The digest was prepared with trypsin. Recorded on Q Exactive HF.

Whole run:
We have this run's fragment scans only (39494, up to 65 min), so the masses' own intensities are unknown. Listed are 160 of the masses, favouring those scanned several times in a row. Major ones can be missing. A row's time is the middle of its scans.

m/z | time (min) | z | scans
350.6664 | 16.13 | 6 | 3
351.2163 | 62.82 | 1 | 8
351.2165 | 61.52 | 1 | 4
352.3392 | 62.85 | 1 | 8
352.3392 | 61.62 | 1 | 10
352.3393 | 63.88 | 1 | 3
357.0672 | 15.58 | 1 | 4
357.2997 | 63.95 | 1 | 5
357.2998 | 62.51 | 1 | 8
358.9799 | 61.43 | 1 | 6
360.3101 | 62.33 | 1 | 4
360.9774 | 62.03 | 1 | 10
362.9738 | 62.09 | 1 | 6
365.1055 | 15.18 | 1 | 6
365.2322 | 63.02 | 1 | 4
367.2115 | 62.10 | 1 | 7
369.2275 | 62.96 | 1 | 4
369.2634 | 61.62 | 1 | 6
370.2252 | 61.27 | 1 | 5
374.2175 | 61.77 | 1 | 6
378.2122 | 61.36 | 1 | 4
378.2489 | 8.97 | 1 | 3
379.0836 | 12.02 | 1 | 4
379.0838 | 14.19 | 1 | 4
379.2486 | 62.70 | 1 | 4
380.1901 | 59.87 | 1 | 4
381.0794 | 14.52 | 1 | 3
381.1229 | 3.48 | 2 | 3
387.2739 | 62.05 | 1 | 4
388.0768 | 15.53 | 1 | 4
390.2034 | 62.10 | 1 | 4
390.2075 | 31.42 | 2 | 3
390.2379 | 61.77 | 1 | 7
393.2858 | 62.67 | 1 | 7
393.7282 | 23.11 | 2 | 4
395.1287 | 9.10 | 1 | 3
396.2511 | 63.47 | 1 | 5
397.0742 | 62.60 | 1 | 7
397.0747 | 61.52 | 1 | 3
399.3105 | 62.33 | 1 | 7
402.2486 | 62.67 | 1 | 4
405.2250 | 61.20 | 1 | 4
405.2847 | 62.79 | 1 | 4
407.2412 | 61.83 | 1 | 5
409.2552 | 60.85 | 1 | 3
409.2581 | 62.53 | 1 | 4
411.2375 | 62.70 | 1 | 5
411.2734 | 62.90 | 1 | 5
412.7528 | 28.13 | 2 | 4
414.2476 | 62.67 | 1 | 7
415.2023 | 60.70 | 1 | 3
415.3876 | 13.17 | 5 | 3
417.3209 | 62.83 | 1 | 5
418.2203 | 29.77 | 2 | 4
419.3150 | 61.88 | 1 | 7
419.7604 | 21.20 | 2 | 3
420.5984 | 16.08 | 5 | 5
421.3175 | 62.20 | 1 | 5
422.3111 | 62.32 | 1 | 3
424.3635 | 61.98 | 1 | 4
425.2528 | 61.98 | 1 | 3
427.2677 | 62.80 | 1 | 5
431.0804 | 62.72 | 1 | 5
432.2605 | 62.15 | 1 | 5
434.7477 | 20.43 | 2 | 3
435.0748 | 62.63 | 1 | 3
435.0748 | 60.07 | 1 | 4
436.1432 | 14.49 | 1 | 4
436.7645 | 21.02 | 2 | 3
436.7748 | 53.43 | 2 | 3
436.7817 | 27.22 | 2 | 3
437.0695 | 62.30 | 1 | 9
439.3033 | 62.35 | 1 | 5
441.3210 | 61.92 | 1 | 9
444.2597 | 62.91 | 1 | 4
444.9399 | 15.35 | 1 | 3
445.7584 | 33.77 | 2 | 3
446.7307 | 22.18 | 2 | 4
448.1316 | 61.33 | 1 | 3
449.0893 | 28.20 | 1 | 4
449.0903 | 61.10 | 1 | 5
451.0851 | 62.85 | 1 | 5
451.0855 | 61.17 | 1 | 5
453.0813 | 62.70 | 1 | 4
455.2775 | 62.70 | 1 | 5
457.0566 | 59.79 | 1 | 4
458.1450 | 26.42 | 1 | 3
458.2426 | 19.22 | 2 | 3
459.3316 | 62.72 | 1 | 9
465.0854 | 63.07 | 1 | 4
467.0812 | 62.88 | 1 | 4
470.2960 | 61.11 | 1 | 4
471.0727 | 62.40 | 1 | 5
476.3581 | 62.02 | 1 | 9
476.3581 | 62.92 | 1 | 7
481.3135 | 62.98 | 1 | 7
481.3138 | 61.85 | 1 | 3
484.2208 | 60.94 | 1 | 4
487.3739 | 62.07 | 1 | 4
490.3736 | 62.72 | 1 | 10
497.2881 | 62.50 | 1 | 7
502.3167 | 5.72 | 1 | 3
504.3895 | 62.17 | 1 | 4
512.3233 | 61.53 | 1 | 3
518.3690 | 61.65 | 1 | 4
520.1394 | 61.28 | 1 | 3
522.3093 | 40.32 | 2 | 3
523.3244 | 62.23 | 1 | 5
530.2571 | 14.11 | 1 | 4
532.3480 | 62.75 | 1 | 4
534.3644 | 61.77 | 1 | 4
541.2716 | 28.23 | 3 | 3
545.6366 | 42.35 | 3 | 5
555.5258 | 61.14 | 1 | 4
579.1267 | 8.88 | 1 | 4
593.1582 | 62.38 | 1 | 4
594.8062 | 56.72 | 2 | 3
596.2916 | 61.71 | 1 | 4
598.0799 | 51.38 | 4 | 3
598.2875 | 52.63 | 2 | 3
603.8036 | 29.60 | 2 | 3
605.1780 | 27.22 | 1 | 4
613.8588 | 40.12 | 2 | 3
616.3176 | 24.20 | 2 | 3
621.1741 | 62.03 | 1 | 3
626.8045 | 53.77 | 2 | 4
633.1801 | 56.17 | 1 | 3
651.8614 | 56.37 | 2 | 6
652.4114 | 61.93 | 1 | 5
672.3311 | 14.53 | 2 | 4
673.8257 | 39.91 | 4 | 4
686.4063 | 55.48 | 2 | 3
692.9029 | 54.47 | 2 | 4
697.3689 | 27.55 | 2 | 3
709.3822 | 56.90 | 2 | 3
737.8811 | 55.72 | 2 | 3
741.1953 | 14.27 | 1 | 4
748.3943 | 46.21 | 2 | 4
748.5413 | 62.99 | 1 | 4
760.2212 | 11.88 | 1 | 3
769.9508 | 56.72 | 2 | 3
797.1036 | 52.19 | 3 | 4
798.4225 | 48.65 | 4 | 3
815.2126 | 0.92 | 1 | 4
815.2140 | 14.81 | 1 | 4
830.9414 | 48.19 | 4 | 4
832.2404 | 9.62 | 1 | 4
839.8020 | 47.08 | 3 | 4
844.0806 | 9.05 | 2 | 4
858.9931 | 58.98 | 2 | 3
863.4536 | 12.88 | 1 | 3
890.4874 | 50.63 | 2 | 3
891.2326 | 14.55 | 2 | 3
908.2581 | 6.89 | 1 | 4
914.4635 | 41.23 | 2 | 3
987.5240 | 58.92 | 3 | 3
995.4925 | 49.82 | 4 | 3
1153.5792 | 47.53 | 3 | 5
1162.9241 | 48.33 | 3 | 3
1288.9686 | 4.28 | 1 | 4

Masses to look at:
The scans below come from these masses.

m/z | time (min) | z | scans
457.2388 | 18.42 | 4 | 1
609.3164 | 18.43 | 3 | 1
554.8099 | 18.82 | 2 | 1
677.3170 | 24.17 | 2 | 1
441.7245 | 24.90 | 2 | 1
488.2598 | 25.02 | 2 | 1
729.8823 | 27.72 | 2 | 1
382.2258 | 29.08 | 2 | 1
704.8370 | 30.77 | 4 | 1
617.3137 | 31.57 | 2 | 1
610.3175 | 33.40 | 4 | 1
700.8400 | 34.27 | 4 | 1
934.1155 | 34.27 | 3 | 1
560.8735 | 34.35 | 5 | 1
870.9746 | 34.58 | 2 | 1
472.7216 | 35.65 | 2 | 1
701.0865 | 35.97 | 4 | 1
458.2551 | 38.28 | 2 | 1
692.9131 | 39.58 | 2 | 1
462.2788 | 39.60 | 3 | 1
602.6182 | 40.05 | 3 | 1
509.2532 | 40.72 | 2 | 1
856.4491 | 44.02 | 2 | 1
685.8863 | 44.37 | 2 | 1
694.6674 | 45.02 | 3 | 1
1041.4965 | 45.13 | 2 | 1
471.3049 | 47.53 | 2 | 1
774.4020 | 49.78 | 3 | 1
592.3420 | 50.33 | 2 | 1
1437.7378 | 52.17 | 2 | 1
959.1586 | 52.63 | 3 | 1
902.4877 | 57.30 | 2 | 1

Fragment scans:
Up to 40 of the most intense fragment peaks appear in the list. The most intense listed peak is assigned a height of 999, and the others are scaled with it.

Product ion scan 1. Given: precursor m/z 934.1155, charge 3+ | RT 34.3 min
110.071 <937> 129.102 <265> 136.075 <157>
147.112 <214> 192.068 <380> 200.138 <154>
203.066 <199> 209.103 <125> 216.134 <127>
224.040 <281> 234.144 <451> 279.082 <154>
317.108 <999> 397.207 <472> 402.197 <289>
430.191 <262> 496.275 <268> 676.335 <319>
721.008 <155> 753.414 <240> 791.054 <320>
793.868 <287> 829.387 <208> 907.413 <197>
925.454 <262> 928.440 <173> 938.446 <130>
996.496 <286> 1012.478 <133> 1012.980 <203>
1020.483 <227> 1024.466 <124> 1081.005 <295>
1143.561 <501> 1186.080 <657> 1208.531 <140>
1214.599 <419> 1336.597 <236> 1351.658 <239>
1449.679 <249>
Matched peaks: {"y1 +K": 147.112, "y2 +S": 234.144, "y3 +Y": 397.207, "y4 +V": 496.275, "y6 +KE": 753.414, "y8 +GD": 925.454, "y9 +A": 996.496, "y10 +F": 1143.561, "y11 +A": 1214.599, "y12 +H": 1351.658, "y12++": 676.335, "y18++": 1012.478, "y19++ +H": 1081.005, "y21++ +PL": 1186.080, "b2 +SD": 203.066, "b3 +N": 317.108, "b4 +L": 430.191, "b11": 1208.531, "b12 +Q": 1336.597, "b13 +I": 1449.679, "b14++ +H": 793.868, "b15++ +A": 829.387, "b17++ +FA": 938.446, "b19++ +GD": 1024.466, "y1-H2O": 129.102, "y2-H2O": 216.134, "a4": 402.197, "prec-NH3+++": 928.440, "int HA": 209.103, "imm H": 110.071, "imm Y": 136.075, "y18++ iso1": 1012.980}
Match: SDNLPLHENGMQIHAFAGDKEVYSK - very high, 99%

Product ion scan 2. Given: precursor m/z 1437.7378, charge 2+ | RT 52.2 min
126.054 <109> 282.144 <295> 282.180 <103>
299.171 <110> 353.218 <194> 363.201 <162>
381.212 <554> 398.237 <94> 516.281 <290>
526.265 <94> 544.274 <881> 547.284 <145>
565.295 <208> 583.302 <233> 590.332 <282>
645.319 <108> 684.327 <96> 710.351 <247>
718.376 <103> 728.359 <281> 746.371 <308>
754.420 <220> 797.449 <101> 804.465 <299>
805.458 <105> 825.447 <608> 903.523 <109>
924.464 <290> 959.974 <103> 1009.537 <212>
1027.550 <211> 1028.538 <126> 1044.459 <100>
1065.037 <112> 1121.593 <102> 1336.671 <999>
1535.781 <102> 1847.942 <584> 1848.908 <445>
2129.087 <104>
Matched peaks: {"y5": 590.332, "y7 +TL": 804.465, "y8 +V": 903.523, "y10 +SM": 1121.593, "y12 +TN": 1336.671, "y14 +AQ": 1535.781, "y18": 1847.942, "y18++": 924.464, "y19++ +A": 959.974, "y21 +PL": 2129.087, "y21++": 1065.037, "b6": 583.302, "b7 +Y": 746.371, "b10 +PLA": 1027.550, "y4-NH3": 516.281, "b3-H2O": 282.144, "b6-H2O": 565.295, "b7-H2O": 728.359, "b10-H2O": 1009.537, "int PLA": 282.180, "int PPSV": 381.212, "int PPSVY": 544.274}
Match: TTPPSVYPLAPGSAAQTNSMVTLGC[+71.0371]LVK - high, 90%

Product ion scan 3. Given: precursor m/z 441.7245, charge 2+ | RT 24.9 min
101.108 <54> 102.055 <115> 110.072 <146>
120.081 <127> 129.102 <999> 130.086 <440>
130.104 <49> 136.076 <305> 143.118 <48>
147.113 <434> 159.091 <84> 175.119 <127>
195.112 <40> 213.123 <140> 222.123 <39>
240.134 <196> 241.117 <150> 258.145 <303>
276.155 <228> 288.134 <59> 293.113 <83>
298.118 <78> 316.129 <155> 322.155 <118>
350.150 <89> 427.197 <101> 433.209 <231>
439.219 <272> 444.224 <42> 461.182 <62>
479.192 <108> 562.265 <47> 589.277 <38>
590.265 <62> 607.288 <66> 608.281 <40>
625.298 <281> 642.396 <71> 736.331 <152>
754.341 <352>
Matched peaks: no assignments
Match: not identified

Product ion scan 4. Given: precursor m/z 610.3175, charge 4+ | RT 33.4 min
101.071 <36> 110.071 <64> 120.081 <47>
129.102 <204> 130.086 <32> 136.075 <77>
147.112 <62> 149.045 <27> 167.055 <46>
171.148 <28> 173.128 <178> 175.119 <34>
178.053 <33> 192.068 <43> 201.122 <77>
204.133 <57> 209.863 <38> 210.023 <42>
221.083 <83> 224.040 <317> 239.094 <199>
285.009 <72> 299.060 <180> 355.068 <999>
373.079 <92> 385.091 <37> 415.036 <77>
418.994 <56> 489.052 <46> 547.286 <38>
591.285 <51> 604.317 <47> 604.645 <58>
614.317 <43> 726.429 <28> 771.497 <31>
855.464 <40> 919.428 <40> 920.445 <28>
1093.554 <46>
Matched peaks: {"y1 +R": 175.119, "y6": 726.429, "y7 +E": 855.464, "b2 +TV": 201.122, "a2": 173.128, "imm Q": 101.071, "imm H": 110.071, "imm Y": 136.075}
Match: TVVADNAGQGYKEIHEINPNLR - low, 60%

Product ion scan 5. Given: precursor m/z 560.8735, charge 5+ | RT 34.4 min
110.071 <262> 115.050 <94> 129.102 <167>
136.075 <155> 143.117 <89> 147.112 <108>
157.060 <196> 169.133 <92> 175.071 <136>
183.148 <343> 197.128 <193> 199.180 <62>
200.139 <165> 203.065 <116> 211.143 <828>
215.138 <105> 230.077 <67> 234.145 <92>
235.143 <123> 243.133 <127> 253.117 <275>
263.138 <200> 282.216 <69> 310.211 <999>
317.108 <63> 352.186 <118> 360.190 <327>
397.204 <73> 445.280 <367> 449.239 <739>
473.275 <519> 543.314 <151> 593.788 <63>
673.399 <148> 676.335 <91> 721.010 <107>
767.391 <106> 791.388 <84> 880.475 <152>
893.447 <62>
The same neutral mass as scan 1, at another charge and at about the same time. Shared peaks include that scan's b2, b3, y1, y2, y3 and y12++.
Matched peaks: {"y1 +K": 147.112, "y2 +S": 234.145, "y3 +Y": 397.204, "y12++": 676.335, "y19+++": 721.010, "b2 +SD": 203.065, "b3 +N": 317.108, "y1-H2O": 129.102, "a2": 175.071, "imm H": 110.071, "imm Y": 136.075}
Match: SDNLPLHENGMQIHAFAGDKEVYSK - high, 90%

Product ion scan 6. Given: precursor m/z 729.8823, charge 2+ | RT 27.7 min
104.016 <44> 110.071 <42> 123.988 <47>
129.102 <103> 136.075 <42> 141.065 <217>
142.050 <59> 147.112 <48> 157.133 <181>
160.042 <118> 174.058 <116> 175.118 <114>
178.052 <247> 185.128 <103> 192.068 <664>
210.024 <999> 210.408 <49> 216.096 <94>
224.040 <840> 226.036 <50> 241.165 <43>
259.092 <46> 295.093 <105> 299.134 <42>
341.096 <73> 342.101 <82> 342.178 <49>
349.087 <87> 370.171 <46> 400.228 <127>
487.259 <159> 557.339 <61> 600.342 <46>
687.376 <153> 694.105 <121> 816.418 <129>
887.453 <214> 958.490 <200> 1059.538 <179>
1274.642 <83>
Matched peaks: {"y1 +R": 175.118, "y3 +PQ": 400.228, "y4 +S": 487.259, "y5 +L": 600.342, "y6 +S": 687.376, "y7 +E": 816.418, "y8 +A": 887.453, "y9 +A": 958.490, "b2 +AI": 185.128, "a2": 157.133}
Match: AISQTAAESLSPQR - low, 50% or ALSQTAAESLSPQR - low, 50%

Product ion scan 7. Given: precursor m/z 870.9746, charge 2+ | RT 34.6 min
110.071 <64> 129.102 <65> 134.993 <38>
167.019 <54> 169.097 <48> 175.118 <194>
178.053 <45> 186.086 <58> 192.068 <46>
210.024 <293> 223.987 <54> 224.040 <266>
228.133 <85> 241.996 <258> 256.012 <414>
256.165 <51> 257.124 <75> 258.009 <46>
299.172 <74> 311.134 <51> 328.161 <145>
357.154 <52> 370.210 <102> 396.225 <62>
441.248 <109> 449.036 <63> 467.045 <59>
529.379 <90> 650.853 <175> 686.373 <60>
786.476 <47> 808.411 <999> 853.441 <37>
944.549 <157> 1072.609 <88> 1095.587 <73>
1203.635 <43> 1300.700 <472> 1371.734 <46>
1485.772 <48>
Matched peaks: {"y1 +R": 175.118, "y4 +IIK": 529.379, "y7 +AAD": 786.476, "y9 +GT": 944.549, "y10 +Q": 1072.609, "y11 +M": 1203.635, "y12 +P": 1300.700, "y12++": 650.853, "y13 +A": 1371.734, "y13++": 686.373, "y14 +N": 1485.772, "b3 +AAI": 256.165, "b4 +N": 370.210, "b5 +A": 441.248, "int AIN": 299.172, "int INAP": 396.225}
Match: AAINAPMQGTAADIIKR - very high, 99%

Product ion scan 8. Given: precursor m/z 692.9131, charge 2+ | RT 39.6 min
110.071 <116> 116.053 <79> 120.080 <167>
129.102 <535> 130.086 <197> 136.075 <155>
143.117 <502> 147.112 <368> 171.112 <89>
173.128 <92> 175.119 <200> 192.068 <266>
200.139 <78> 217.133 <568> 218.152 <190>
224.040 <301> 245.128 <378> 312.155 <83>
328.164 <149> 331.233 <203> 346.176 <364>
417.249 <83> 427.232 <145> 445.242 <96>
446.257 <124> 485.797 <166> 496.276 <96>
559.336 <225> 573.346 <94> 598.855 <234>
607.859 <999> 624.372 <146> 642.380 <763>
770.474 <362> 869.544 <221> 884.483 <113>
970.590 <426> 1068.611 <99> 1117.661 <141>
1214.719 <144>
Matched peaks: {"y1 +K": 147.112, "y2 +A": 218.152, "y3 +L": 331.233, "y4 +D": 446.257, "y6 +PV": 642.380, "y7 +K": 770.474, "y8 +V": 869.544, "y9 +T": 970.590, "y9++": 485.797, "y10 +F": 1117.661, "y10++": 559.336, "y11 +P": 1214.719, "y11++": 607.859, "b2 +GI": 171.112, "y1-H2O": 129.102, "y1-NH3": 130.086, "y2-H2O": 200.139, "y6-H2O": 624.372, "y11-H2O++": 598.855, "a2": 143.117, "int PF-CO": 217.133, "int PF": 245.128, "int PVD": 312.155, "int PFT-H2O": 328.164, "int PFT": 346.176, "int PFTV": 445.242, "int PVDLA": 496.276, "imm F": 120.080}
Match: GIPFTVKPVDLAK - very high, 99%

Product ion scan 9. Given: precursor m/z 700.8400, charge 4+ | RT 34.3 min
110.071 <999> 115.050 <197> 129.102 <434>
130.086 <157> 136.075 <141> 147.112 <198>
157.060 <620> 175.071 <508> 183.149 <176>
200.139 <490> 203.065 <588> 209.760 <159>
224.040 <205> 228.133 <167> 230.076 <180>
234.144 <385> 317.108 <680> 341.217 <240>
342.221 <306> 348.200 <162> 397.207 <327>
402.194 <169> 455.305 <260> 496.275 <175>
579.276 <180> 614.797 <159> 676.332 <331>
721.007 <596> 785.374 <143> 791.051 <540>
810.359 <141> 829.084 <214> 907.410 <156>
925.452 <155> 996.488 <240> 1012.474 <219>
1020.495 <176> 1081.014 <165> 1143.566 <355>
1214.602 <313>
Same neutral mass as scan 5, in a different charge state and at about the same time. Shared peaks include that scan's b2, b3, y1, y2, y3, y12++ and y19+++.
Matched peaks: {"y1 +K": 147.112, "y2 +S": 234.144, "y3 +Y": 397.207, "y4 +V": 496.275, "y8": 925.452, "y9 +A": 996.488, "y10 +F": 1143.566, "y11 +A": 1214.602, "y12++ +H": 676.332, "y18++": 1012.474, "y19++ +H": 1081.014, "y19+++": 721.007, "y21+++ +PL": 791.051, "b2 +SD": 203.065, "b3 +N": 317.108, "y1-H2O": 129.102, "y1-NH3": 130.086, "a2": 175.071, "int NL-CO": 200.139, "int NL": 228.133, "int DN": 230.076, "int PLH": 348.200, "imm H": 110.071, "imm Y": 136.075}
Match: SDNLPLHENGMQIHAFAGDKEVYSK - very high, 99%

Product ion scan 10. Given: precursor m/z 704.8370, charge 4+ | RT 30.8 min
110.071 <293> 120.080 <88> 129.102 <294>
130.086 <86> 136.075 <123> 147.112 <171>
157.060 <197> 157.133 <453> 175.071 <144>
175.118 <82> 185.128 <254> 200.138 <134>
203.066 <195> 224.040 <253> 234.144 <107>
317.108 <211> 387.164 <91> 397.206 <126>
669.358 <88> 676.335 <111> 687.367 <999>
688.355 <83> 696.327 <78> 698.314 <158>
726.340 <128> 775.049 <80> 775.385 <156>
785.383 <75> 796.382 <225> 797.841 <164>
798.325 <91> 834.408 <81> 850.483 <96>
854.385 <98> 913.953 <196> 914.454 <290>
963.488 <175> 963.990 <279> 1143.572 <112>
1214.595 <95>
Compared with scan 5, this peptide measures about 15.99 Da heavier. Recurring here: that scan's b2, b3, y1, y2, y3 and y12++. Shifted by that mass, divided by the ion's charge: scan 5's y19+++ to 726.340.
Matched peaks: {"y1 +K": 147.112, "y2 +S": 234.144, "y3 +Y": 397.206, "y10": 1143.572, "y11 +A": 1214.595, "y12++ +H": 676.335, "y19+++": 726.340, "y21+++ +PL": 796.382, "b2 +SD": 203.066, "b3 +N": 317.108, "y1-H2O": 129.102, "y1-NH3": 130.086, "a2": 175.071, "imm H": 110.071, "imm F": 120.080, "imm Y": 136.075}
Match: SDNLPLHENGM[Oxidation]QIHAFAGDKEVYSK - high, 90%

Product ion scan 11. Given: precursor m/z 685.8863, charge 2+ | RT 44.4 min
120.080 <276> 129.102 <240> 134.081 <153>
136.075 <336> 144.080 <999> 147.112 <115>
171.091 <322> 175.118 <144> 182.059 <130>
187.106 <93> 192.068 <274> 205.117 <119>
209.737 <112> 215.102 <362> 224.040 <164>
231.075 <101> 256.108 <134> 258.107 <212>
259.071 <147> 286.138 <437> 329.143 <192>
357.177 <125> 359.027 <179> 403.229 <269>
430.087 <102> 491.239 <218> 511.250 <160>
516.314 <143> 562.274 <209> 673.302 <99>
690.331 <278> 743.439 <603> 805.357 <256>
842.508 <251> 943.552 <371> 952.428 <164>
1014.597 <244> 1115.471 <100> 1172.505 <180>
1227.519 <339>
Matched peaks: {"y1 +K": 147.112, "y5": 403.229, "y6 +L": 516.314, "y9 +GGL": 743.439, "y10 +V": 842.508, "y11 +T": 943.552, "y12 +A": 1014.597, "b2 +VD": 215.102, "b3 +A": 286.138, "b4 +A": 357.177, "y1-H2O": 129.102, "b6-H2O": 511.250, "a2": 187.106, "int DAA": 258.107, "int DAAA": 329.143}
Match: VDAAATVGGLLGGAAK - very high, 99%

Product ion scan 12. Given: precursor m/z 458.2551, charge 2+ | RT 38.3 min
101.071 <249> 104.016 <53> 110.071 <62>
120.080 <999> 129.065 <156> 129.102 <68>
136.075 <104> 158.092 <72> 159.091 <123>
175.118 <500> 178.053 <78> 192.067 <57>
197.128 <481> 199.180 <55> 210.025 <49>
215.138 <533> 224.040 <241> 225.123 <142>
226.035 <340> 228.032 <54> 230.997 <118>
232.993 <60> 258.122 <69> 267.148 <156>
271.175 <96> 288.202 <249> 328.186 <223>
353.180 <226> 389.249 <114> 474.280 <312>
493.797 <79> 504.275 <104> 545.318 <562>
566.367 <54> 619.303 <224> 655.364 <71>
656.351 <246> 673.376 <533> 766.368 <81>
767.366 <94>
Matched peaks: {"y1 +R": 175.118, "y2 +L": 288.202, "y3 +W": 474.280, "y4 +A": 545.318, "y5 +Q": 673.376, "y1-NH3": 158.092, "y2-NH3": 271.175, "y5-NH3": 656.351, "b2-H2O": 225.123, "b3-H2O": 353.180, "a2": 215.138, "int AW": 258.122, "imm Q": 101.071, "imm W": 159.091}
Match: EIQAWLR - very high, 99%
Probably mixed in: FFDDLTR [z=2] - y3 389.249, y4 504.275, y5 619.303, y6 766.368

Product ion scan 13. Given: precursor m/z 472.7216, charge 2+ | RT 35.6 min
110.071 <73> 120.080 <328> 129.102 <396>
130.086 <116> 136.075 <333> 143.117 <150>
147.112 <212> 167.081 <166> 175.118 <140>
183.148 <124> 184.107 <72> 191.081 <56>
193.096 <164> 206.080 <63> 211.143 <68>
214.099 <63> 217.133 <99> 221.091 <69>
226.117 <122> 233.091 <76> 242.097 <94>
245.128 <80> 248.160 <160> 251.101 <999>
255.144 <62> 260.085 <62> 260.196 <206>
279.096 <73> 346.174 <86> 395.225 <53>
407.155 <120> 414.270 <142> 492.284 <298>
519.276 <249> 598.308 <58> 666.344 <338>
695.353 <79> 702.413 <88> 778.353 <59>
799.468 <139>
Matched peaks: {"y1 +K": 147.112, "y2 +L": 260.196, "y5 +GSD": 519.276, "y6 +F": 666.344, "b2 +DY": 279.096, "y1-H2O": 129.102, "y1-NH3": 130.086, "a2": 251.101, "int GSD": 260.085, "int FGSD": 407.155, "imm F": 120.080, "imm Y": 136.075}
Match: DYFGSDLK - high, 95%
Probably mixed in: QMLNKPPLPFTK [z=3] - y2 248.160, y3 395.225, y4 492.284, y6 702.413, y7 799.468

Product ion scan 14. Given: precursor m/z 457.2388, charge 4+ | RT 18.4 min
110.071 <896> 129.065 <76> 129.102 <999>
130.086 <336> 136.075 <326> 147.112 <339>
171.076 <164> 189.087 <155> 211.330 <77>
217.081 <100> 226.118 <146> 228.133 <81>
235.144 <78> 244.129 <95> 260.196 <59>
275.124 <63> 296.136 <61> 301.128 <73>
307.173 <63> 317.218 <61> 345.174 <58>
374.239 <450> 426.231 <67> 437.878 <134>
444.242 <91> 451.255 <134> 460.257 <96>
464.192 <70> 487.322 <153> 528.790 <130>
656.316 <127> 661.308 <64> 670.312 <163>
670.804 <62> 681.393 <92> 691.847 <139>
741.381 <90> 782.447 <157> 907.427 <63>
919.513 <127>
Matched peaks: {"y1 +K": 147.112, "y2 +I": 260.196, "y3 +G": 317.218, "y4 +G": 374.239, "y5 +I": 487.322, "y7 +GH": 681.393, "y8 +T": 782.447, "y9 +H": 919.513, "y9++": 460.257, "y9+++": 307.173, "y10++ +H": 528.790, "y12++ +YY": 691.847, "y13++ +V": 741.381, "b2 +TD": 217.081, "b3 +K": 345.174, "b4 +V": 444.242, "b7 +YYH": 907.427, "b11++": 670.312, "y1-H2O": 129.102, "y1-NH3": 130.086, "y9-H2O++": 451.255, "b4-H2O": 426.231, "b11-H2O++": 661.308, "a2": 189.087, "int IGG": 228.133, "int DK": 244.129, "int HH": 275.124, "int HTG": 296.136, "int YH": 301.128, "int YYH": 464.192, "imm H": 110.071, "imm Y": 136.075}
Match: TDKVYYHHTGHIGGIK - very high, 99%

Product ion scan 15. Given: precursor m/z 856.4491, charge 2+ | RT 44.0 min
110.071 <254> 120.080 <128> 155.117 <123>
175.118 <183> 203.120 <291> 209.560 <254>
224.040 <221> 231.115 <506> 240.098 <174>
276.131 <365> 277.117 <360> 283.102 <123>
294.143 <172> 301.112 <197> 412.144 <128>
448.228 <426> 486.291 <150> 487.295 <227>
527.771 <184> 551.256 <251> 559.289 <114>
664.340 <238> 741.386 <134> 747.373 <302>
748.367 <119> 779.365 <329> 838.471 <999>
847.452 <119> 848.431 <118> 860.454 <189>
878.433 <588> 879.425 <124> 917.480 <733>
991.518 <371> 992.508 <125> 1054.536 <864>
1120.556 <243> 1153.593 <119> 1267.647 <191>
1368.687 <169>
Matched peaks: {"y1 +R": 175.118, "y3 +SW": 448.228, "y6 +ALD": 747.373, "y7 +I": 860.454, "y8 +G": 917.480, "y9 +H": 1054.536, "y9++": 527.771, "y10 +V": 1153.593, "y11 +N": 1267.647, "y12 +T": 1368.687, "y13++ +L": 741.386, "b2 +VM": 231.115, "b5 +LTN": 559.289, "a2": 203.120, "prec-H2O++": 847.452, "imm H": 110.071}
Match: VMLTNVHGIALDSWR - very high, 99%

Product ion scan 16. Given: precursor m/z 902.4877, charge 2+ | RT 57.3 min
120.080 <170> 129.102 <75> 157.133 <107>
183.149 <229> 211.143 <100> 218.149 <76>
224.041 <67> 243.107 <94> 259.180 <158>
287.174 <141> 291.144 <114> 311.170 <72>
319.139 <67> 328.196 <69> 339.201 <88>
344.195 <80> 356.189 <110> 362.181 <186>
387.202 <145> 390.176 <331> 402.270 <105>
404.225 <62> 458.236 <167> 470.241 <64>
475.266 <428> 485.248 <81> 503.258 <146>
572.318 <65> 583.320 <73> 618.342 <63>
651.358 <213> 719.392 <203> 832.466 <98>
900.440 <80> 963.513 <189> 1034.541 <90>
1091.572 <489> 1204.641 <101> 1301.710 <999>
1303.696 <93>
Matched peaks: {"y2 +AK": 218.149, "y4 +AL": 402.270, "y6 +TD": 618.342, "y7 +T": 719.392, "y8 +L": 832.466, "y9 +M": 963.513, "y10 +A": 1034.541, "y11 +G": 1091.572, "y12 +I": 1204.641, "y13 +P": 1301.710, "y13++": 651.358, "b5": 356.189, "b6 +F": 503.258, "y1-H2O": 129.102, "b6-H2O": 485.248, "a2": 157.133, "a5": 328.196, "a6": 475.266, "int PI-CO": 183.149, "int PI": 211.143, "int GGGF": 319.139, "int PIGA": 339.201, "int PIGAM": 470.241, "int PIGAML": 583.320, "imm F": 120.080}
Match: ALGGGFPIGAMLTTDALAK - very high, 99%

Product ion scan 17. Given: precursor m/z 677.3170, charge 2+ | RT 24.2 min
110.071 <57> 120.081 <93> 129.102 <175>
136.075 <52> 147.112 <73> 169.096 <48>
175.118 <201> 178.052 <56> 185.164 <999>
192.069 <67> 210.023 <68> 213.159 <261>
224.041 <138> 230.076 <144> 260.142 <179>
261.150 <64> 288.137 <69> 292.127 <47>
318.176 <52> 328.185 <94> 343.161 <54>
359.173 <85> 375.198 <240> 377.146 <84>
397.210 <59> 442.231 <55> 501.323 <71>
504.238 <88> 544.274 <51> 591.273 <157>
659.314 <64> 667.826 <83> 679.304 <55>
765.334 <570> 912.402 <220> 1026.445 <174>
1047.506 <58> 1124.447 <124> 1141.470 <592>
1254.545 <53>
Matched peaks: {"y1 +K": 147.112, "y3 +GN": 318.176, "y4 +G": 375.198, "y5 +E": 504.238, "y6 +S": 591.273, "y8 +SS": 765.334, "y9 +F": 912.402, "y10 +N": 1026.445, "y11 +D": 1141.470, "y12 +I": 1254.545, "b2 +VI": 213.159, "b3 +D": 328.185, "b4 +N": 442.231, "y1-H2O": 129.102, "y11-NH3": 1124.447, "a2": 185.164, "int DN": 230.076, "int IDN": 343.161, "int DNF": 377.146, "imm F": 120.081}
Match: VIDNFSSSEGGNK - very high, 99%

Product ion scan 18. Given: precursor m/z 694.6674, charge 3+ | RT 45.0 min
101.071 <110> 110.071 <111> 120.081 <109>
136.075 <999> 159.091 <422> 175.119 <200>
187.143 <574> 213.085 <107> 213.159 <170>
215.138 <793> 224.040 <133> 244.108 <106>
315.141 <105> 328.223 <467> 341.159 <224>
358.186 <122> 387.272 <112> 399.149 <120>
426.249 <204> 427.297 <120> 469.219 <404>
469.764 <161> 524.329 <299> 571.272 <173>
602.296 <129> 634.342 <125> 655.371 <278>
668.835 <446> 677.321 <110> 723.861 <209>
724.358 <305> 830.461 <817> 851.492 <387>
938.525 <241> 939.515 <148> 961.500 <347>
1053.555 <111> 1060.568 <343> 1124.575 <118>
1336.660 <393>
Matched peaks: {"y1 +R": 175.119, "y3 +LV": 387.272, "y4 +H": 524.329, "y5 +M": 655.371, "y7 +PV": 851.492, "y7++": 426.249, "y8 +S": 938.525, "y8++": 469.764, "y9 +D": 1053.555, "y10 +A": 1124.575, "y12 +PD": 1336.660, "y12++": 668.835, "y16+++": 602.296, "y13-H2O++": 723.861, "y13-NH3++": 724.358, "int PD": 213.085, "int LV": 213.159, "int GW": 244.108, "int PGW": 341.159, "int PDAD": 399.149, "int PGWQ": 469.219, "imm Q": 101.071, "imm H": 110.071, "imm Y": 136.075, "imm W": 159.091}
Match: GGYPGWQPDADSPVMHLVR - very high, 99%
Probably mixed in: TLIVMPVSTADIK [z=2] - b2 215.138, b3 328.223, y6 634.342, y8 830.461, y9 961.500, y10 1060.568

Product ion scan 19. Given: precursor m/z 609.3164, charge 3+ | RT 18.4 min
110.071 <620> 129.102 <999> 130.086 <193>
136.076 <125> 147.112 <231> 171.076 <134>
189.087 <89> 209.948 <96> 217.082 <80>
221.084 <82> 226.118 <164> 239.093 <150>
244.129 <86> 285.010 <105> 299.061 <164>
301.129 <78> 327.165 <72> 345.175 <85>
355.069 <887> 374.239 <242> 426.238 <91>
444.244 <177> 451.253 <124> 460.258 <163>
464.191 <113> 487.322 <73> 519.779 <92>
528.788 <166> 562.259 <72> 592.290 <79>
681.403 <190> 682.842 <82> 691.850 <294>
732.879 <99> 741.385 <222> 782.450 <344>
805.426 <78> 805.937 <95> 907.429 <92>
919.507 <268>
Same neutral mass as scan 14, at another charge and at about the same time. The peaks in common include that scan's y5, y7, y8, y9, y9++, y10++, y12++ and y13++.
Matched peaks: {"y1 +K": 147.112, "y4 +GGI": 374.239, "y5 +I": 487.322, "y7 +GH": 681.403, "y8 +T": 782.450, "y9 +H": 919.507, "y9++": 460.258, "y10++ +H": 528.788, "y12++ +YY": 691.850, "y13++ +V": 741.385, "y14++ +K": 805.426, "b2 +TD": 217.082, "b3 +K": 345.175, "b4 +V": 444.244, "b7 +YYH": 907.429, "y1-H2O": 129.102, "y1-NH3": 130.086, "y9-H2O++": 451.253, "y10-H2O++": 519.779, "y12-H2O++": 682.842, "b3-H2O": 327.165, "b4-H2O": 426.238, "a2": 189.087, "int DK": 244.129, "int YH": 301.129, "int YYH": 464.191, "imm H": 110.071, "imm Y": 136.076}
Match: TDKVYYHHTGHIGGIK - very high, 99%

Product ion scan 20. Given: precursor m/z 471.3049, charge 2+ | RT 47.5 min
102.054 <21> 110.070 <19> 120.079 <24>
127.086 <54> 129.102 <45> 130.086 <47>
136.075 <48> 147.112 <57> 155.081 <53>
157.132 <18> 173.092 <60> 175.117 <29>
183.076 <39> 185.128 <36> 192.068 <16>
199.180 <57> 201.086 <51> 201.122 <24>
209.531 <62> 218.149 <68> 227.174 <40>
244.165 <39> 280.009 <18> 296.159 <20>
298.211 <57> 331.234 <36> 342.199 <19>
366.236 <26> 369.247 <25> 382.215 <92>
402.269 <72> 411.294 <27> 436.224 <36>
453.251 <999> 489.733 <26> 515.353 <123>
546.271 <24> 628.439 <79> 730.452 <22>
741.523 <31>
Matched peaks: {"y1 +K": 147.112, "y2 +A": 218.149, "y3 +L": 331.234, "y4 +A": 402.269, "y5 +L": 515.353, "y6 +L": 628.439, "y7 +L": 741.523, "b2 +EA": 201.086, "y1-H2O": 129.102, "y1-NH3": 130.086, "y2-NH3": 201.122, "b2-H2O": 183.076, "b3-H2O": 296.159, "a1": 102.054, "a2": 173.092, "int ALL": 298.211, "int LALA": 369.247, "int ALLL": 411.294}
Match: EALLLALAK - very high, 99%

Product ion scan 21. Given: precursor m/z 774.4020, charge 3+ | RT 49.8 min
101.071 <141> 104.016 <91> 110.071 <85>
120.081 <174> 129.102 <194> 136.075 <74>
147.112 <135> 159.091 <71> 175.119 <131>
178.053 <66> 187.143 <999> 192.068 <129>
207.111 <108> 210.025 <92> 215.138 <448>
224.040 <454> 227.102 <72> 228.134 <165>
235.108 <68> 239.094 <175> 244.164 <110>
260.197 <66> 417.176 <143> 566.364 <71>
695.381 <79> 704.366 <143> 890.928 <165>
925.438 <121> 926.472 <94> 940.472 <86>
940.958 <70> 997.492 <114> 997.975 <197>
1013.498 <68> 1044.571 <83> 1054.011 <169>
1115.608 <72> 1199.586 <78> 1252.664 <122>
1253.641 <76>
Matched peaks: {"y1 +K": 147.112, "y2 +L": 260.197, "y6": 704.366, "y9 +LQV": 1044.571, "y10 +A": 1115.608, "y11 +H": 1252.664, "y12++ +H": 695.381, "y15++ +MEM": 890.928, "y16++ +V": 940.472, "y17++ +N": 997.492, "b2 +TI": 215.138, "y1-H2O": 129.102, "a2": 187.143, "int IN": 228.134, "imm Q": 101.071, "imm H": 110.071, "imm W": 159.091}
Match: TIINVMEMHHALQVSWGNLK - very high, 99%

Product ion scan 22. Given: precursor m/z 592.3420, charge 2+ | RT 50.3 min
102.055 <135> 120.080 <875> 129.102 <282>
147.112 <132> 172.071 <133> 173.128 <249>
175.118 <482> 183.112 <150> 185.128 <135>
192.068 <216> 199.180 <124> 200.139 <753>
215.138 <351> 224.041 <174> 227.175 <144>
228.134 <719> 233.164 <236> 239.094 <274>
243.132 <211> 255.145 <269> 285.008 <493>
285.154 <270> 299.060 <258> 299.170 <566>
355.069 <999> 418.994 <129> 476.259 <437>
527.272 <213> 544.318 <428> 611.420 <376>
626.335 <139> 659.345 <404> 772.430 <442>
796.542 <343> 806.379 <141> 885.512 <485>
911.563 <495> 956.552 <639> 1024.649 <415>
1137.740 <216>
Matched peaks: {"y1 +R": 175.118, "y5": 544.318, "y6 +D": 659.345, "y7 +L": 772.430, "y8 +L": 885.512, "y9 +A": 956.552, "b2 +NL": 228.134, "b3 +A": 299.170, "a2": 200.139}
Match: NLALLDALGQR - moderate, 75% or NLALIDALGQR - very low, 25%

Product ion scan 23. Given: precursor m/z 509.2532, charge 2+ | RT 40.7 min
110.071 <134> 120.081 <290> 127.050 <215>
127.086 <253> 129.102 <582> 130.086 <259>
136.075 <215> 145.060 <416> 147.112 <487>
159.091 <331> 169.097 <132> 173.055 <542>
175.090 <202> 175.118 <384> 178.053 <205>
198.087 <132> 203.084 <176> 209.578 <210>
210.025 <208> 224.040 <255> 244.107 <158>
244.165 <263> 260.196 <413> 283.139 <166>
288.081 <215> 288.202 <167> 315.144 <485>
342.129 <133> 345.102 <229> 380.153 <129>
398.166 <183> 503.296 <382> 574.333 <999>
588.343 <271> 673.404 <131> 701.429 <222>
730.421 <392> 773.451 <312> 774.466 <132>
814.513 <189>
Matched peaks: {"y1 +K": 147.112, "y2 +I": 260.196, "y4 +GW": 503.296, "y5 +A": 574.333, "y6 +V": 673.404, "y7 +G": 730.421, "b2 +DG": 173.055, "b3 +D": 288.081, "b4 +G": 345.102, "y1-H2O": 129.102, "y1-NH3": 130.086, "a2": 145.060, "int GW": 244.107, "int AGW": 315.144, "imm W": 159.091}
Match: DGDGVAGWIK - very high, 99%

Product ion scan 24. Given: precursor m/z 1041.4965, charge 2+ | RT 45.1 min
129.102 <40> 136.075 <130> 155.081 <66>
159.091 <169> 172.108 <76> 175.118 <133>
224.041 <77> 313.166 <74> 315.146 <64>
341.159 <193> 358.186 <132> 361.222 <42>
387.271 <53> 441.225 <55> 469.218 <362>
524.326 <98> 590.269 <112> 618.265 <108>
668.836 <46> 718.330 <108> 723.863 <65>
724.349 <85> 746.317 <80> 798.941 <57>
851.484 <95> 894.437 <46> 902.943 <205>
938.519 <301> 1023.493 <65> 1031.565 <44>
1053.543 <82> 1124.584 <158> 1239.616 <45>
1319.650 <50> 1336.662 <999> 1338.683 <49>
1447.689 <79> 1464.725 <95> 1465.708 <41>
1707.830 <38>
Same neutral mass as scan 18, in a different charge state and at about the same time. Recurring here: scan 18's y3, y4, y7, y8, y9, y10, y12 and y12++.
Matched peaks: {"y1 +R": 175.118, "y3 +LV": 387.271, "y4 +H": 524.326, "y7 +PVM": 851.484, "y8 +S": 938.519, "y9 +D": 1053.543, "y10 +A": 1124.584, "y11 +D": 1239.616, "y12 +P": 1336.662, "y12++": 668.836, "y13 +Q": 1464.725, "y15 +GW": 1707.830, "y16++ +P": 902.943, "b6": 618.265, "b7 +Q": 746.317, "y12-NH3": 1319.650, "y13-NH3": 1447.689, "y13-H2O++": 723.863, "y13-NH3++": 724.349, "y16-NH3++": 894.437, "a6": 590.269, "a7": 718.330, "int PG": 155.081, "int WQ": 315.146, "int PGW": 341.159, "int PGWQ": 469.218, "imm Y": 136.075, "imm W": 159.091}
Match: GGYPGWQPDADSPVMHLVR - very high, 99%

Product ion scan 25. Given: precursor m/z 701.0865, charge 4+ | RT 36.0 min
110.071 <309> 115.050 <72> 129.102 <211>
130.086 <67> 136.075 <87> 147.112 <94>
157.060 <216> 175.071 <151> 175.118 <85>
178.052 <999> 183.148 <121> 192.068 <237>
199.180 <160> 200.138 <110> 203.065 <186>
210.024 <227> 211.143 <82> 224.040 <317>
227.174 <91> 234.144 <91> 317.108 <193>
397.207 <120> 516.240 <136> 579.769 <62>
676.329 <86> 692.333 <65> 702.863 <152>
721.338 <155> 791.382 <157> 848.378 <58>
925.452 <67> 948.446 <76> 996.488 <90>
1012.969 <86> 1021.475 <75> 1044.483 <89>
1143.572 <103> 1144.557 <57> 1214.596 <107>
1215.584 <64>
Relative to scan 5, the neutral mass is about 0.99 Da heavier. Recurring here: that scan's b2, b3, y1, y2, y3 and y12++. Moved by the same mass, divided by the ion's charge: scan 5's y19+++ to 721.338.
Matched peaks: {"y1 +K": 147.112, "y2 +S": 234.144, "y3 +Y": 397.207, "y8": 925.452, "y9 +A": 996.488, "y10 +F": 1143.572, "y11 +A": 1214.596, "y12++ +H": 676.329, "y17++": 948.446, "y18++ +E": 1012.969, "y19+++ +H": 721.338, "y21+++ +PL": 791.382, "b2 +SD": 203.065, "b3 +N": 317.108, "y1-H2O": 129.102, "y1-NH3": 130.086, "a2": 175.071, "imm H": 110.071, "imm Y": 136.075}
Match: SDNLPLHEN[Deamidated]GMQIHAFAGDKEVYSK - high, 90%

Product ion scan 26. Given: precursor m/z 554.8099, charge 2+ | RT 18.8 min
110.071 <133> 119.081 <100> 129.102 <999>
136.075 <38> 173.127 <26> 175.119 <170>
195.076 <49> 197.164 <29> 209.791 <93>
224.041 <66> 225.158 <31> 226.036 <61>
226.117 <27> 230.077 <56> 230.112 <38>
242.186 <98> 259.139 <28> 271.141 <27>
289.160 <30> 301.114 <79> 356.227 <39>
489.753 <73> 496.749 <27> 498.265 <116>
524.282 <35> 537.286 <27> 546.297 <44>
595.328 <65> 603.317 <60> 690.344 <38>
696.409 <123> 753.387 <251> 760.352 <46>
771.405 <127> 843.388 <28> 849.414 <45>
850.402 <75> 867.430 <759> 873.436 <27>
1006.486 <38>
Matched peaks: {"y1 +R": 175.119, "y4 +TFT": 524.282, "y7 +GTA": 753.387, "y8 +N": 867.430, "y9++ +K": 498.265, "b2 +LK": 242.186, "b3 +N": 356.227, "y2-NH3": 259.139, "y5-H2O++": 289.160, "y8-H2O": 849.414, "y8-NH3": 850.402, "y9-NH3++": 489.753, "b2-NH3": 225.158, "prec-NH3++": 546.297, "int GTA": 230.112}
Match: LKNGTATFTR - very high, 99%

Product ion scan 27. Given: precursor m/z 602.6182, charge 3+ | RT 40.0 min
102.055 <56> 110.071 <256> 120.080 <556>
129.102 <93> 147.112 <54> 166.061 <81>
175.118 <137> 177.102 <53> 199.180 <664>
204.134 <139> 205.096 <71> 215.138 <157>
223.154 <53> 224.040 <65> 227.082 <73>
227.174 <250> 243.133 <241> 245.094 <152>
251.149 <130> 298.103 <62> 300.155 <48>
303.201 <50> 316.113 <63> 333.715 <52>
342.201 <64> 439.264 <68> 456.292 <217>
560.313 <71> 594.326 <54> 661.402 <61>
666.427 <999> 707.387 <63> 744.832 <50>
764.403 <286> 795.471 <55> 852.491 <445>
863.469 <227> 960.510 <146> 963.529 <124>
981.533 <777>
Matched peaks: {"y1 +K": 147.112, "y2 +G": 204.134, "y3 +V": 303.201, "y13++": 744.832, "b2 +FG": 205.096, "y1-H2O": 129.102, "a2": 177.102, "imm E": 102.055, "imm H": 110.071, "imm F": 120.080}
Match: FGIDMNTDHTLEEVGK - high, 90%
Probably mixed in: ELVVGFGTQVR [z=2] - y1 175.118, b2 243.133, b3 342.201, y5 560.313, y7 764.403, y8 863.469

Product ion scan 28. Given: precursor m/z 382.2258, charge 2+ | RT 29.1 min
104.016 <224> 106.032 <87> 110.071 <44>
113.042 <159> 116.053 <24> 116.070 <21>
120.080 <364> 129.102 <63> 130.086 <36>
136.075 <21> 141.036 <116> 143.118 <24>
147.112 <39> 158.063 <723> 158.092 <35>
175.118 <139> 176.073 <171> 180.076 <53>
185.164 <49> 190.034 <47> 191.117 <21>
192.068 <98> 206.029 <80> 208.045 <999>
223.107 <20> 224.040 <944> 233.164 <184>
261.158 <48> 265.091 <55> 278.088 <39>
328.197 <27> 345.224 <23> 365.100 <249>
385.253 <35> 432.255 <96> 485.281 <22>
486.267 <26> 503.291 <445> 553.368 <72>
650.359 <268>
Matched peaks: {"y1 +R": 175.118, "y3 +GL": 345.224, "y4 +S": 432.255, "y5 +A": 503.291, "y6 +F": 650.359, "b2 +IF": 261.158, "y1-NH3": 158.092, "y3-NH3": 328.197, "y5-H2O": 485.281, "y5-NH3": 486.267, "a2": 233.164, "imm F": 120.080}
Match: IFASGLR - very high, 99%

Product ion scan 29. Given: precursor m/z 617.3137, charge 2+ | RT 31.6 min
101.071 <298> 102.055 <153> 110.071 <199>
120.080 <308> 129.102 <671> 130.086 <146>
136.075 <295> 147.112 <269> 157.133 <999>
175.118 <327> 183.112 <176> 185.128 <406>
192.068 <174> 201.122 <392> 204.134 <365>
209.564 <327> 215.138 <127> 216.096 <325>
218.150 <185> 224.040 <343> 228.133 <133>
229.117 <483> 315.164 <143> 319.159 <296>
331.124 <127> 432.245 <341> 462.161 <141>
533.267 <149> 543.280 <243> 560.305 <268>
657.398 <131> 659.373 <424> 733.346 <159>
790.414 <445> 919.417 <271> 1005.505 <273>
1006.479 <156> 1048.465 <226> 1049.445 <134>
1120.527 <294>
Matched peaks: {"y1 +K": 147.112, "y2 +G": 204.134, "y3 +N[Deamidated]": 319.159, "y4 +L": 432.245, "y5 +Q": 560.305, "y6 +V": 659.373, "y7 +M": 790.414, "y9 +SQ": 1005.505, "y10 +D": 1120.527, "b2 +ID": 229.117, "y1-H2O": 129.102, "y1-NH3": 130.086, "y5-NH3": 543.280, "a2": 201.122, "int DSQ": 331.124, "imm Q": 101.071}
Match: IDSQMVQLN[Deamidated]GK - very high, 99%

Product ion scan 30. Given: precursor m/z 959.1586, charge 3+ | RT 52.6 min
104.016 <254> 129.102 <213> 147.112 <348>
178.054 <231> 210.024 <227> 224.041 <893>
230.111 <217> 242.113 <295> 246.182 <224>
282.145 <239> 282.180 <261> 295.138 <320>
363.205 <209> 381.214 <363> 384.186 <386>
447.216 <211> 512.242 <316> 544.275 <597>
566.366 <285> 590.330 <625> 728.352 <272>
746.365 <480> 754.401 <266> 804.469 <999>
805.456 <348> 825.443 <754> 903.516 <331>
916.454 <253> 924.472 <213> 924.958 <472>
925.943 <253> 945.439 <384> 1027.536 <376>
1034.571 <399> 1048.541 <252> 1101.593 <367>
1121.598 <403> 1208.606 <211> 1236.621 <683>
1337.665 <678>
Compared with scan 2, this peptide measures about 0.99 Da heavier. The peaks in common include that scan's b7, b10, y5, y7, y8 and y10. Moved by the same mass, divided by the ion's charge: scan 2's y12 to 1337.665, y18++ to 924.958.
Matched peaks: {"y1 +K": 147.112, "y2 +V": 246.182, "y5 +GC[+71.0371]L": 590.330, "y7 +TL": 804.469, "y8 +V": 903.516, "y9 +M": 1034.571, "y10 +S": 1121.598, "y11 +N[+0.9840]": 1236.621, "y12 +T": 1337.665, "y18++": 924.958, "b7": 746.365, "b10 +PLA": 1027.536, "y1-H2O": 129.102, "y18-NH3++": 916.454, "b3-H2O": 282.145, "b7-H2O": 728.352, "int QT": 230.111, "int PGS": 242.113, "int PLA": 282.180, "int PPSV": 381.214, "int PGSAA": 384.186, "int PGSAAQ": 512.242, "int PPSVY": 544.275}
Match: TTPPSVYPLAPGSAAQTN[+0.9840]SMVTLGC[+71.0371]LVK - high, 90%

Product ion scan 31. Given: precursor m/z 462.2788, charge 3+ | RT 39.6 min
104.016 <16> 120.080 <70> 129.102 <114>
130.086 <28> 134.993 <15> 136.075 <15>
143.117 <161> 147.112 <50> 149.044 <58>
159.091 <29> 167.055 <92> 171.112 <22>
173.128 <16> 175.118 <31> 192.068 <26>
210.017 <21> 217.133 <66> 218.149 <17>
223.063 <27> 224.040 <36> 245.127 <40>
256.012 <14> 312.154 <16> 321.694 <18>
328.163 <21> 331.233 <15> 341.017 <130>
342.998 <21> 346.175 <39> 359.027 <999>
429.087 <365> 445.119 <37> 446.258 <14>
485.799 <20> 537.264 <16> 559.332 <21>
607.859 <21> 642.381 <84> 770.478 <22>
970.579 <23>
Same neutral mass as scan 8, in a different charge state and at about the same time. The peaks in common include that scan's y2, y3, y4, y6, y7, y9++, y10++ and y11++.
Matched peaks: {"y1 +K": 147.112, "y2 +A": 218.149, "y3 +L": 331.233, "y4 +D": 446.258, "y6 +PV": 642.381, "y6++": 321.694, "y7 +K": 770.478, "y9++ +TV": 485.799, "y10++ +F": 559.332, "y11++ +P": 607.859, "b2 +GI": 171.112, "y1-H2O": 129.102, "y1-NH3": 130.086, "a2": 143.117, "int PVD": 312.154, "int PFT-H2O": 328.163, "int PFT": 346.175, "imm F": 120.080}
Match: GIPFTVKPVDLAK - very high, 99%

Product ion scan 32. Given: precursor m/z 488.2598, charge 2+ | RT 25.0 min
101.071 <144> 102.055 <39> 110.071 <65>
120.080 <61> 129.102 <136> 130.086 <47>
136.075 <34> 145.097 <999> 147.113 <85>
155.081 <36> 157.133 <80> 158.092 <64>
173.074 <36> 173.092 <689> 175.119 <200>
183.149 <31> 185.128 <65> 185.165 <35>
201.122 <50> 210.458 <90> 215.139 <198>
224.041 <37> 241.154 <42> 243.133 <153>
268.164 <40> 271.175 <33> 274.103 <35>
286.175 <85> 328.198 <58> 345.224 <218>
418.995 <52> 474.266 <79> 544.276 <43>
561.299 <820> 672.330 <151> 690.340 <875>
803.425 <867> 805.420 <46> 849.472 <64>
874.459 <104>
Matched peaks: {"y1 +R": 175.119, "y3 +GL": 345.224, "y4 +E": 474.266, "y5 +S": 561.299, "y6 +E": 690.340, "y7 +L": 803.425, "y8 +A": 874.459, "b2 +TA": 173.092, "b3 +L": 286.175, "y1-NH3": 158.092, "y2-NH3": 271.175, "y3-NH3": 328.198, "y5-NH3": 544.276, "y6-H2O": 672.330, "b2-H2O": 155.081, "b3-H2O": 268.164, "a2": 145.097, "int AL-CO": 157.133, "int AL": 185.128, "int LE-CO": 215.139, "int LE": 243.133, "int SEG": 274.103, "imm E": 102.055}
Match: TALESEGLR - very high, 99%

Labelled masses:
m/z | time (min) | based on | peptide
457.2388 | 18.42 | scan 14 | TDKVYYHHTGHIGGIK
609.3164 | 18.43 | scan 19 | TDKVYYHHTGHIGGIK
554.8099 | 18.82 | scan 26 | LKNGTATFTR
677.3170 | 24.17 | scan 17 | VIDNFSSSEGGNK
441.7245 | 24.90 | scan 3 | no label
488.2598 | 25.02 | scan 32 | TALESEGLR
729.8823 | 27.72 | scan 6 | AISQTAAESLSPQR (I or L uncertain)
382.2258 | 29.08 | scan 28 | IFASGLR
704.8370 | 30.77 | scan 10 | SDNLPLHENGM[Oxidation]QIHAFAGDKEVYSK
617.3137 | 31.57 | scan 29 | IDSQMVQLN[Deamidated]GK
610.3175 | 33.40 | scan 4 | TVVADNAGQGYKEIHEINPNLR (uncertain)
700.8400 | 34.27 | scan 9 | SDNLPLHENGMQIHAFAGDKEVYSK
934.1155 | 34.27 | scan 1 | SDNLPLHENGMQIHAFAGDKEVYSK
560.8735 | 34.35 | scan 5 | SDNLPLHENGMQIHAFAGDKEVYSK
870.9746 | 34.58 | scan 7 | AAINAPMQGTAADIIKR
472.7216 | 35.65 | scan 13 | DYFGSDLK
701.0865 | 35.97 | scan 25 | SDNLPLHEN[Deamidated]GMQIHAFAGDKEVYSK
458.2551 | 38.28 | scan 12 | EIQAWLR
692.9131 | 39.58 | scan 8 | GIPFTVKPVDLAK
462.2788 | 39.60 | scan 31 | GIPFTVKPVDLAK
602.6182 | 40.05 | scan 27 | FGIDMNTDHTLEEVGK
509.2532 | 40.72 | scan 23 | DGDGVAGWIK
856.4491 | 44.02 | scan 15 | VMLTNVHGIALDSWR
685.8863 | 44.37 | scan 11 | VDAAATVGGLLGGAAK
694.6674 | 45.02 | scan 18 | GGYPGWQPDADSPVMHLVR
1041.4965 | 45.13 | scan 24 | GGYPGWQPDADSPVMHLVR
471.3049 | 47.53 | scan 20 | EALLLALAK
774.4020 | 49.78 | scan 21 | TIINVMEMHHALQVSWGNLK
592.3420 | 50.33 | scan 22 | NLALLDALGQR (I or L uncertain)
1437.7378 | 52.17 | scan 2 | TTPPSVYPLAPGSAAQTNSMVTLGC[+71.0371]LVK
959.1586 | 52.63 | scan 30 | TTPPSVYPLAPGSAAQTN[+0.9840]SMVTLGC[+71.0371]LVK
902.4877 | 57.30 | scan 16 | ALGGGFPIGAMLTTDALAK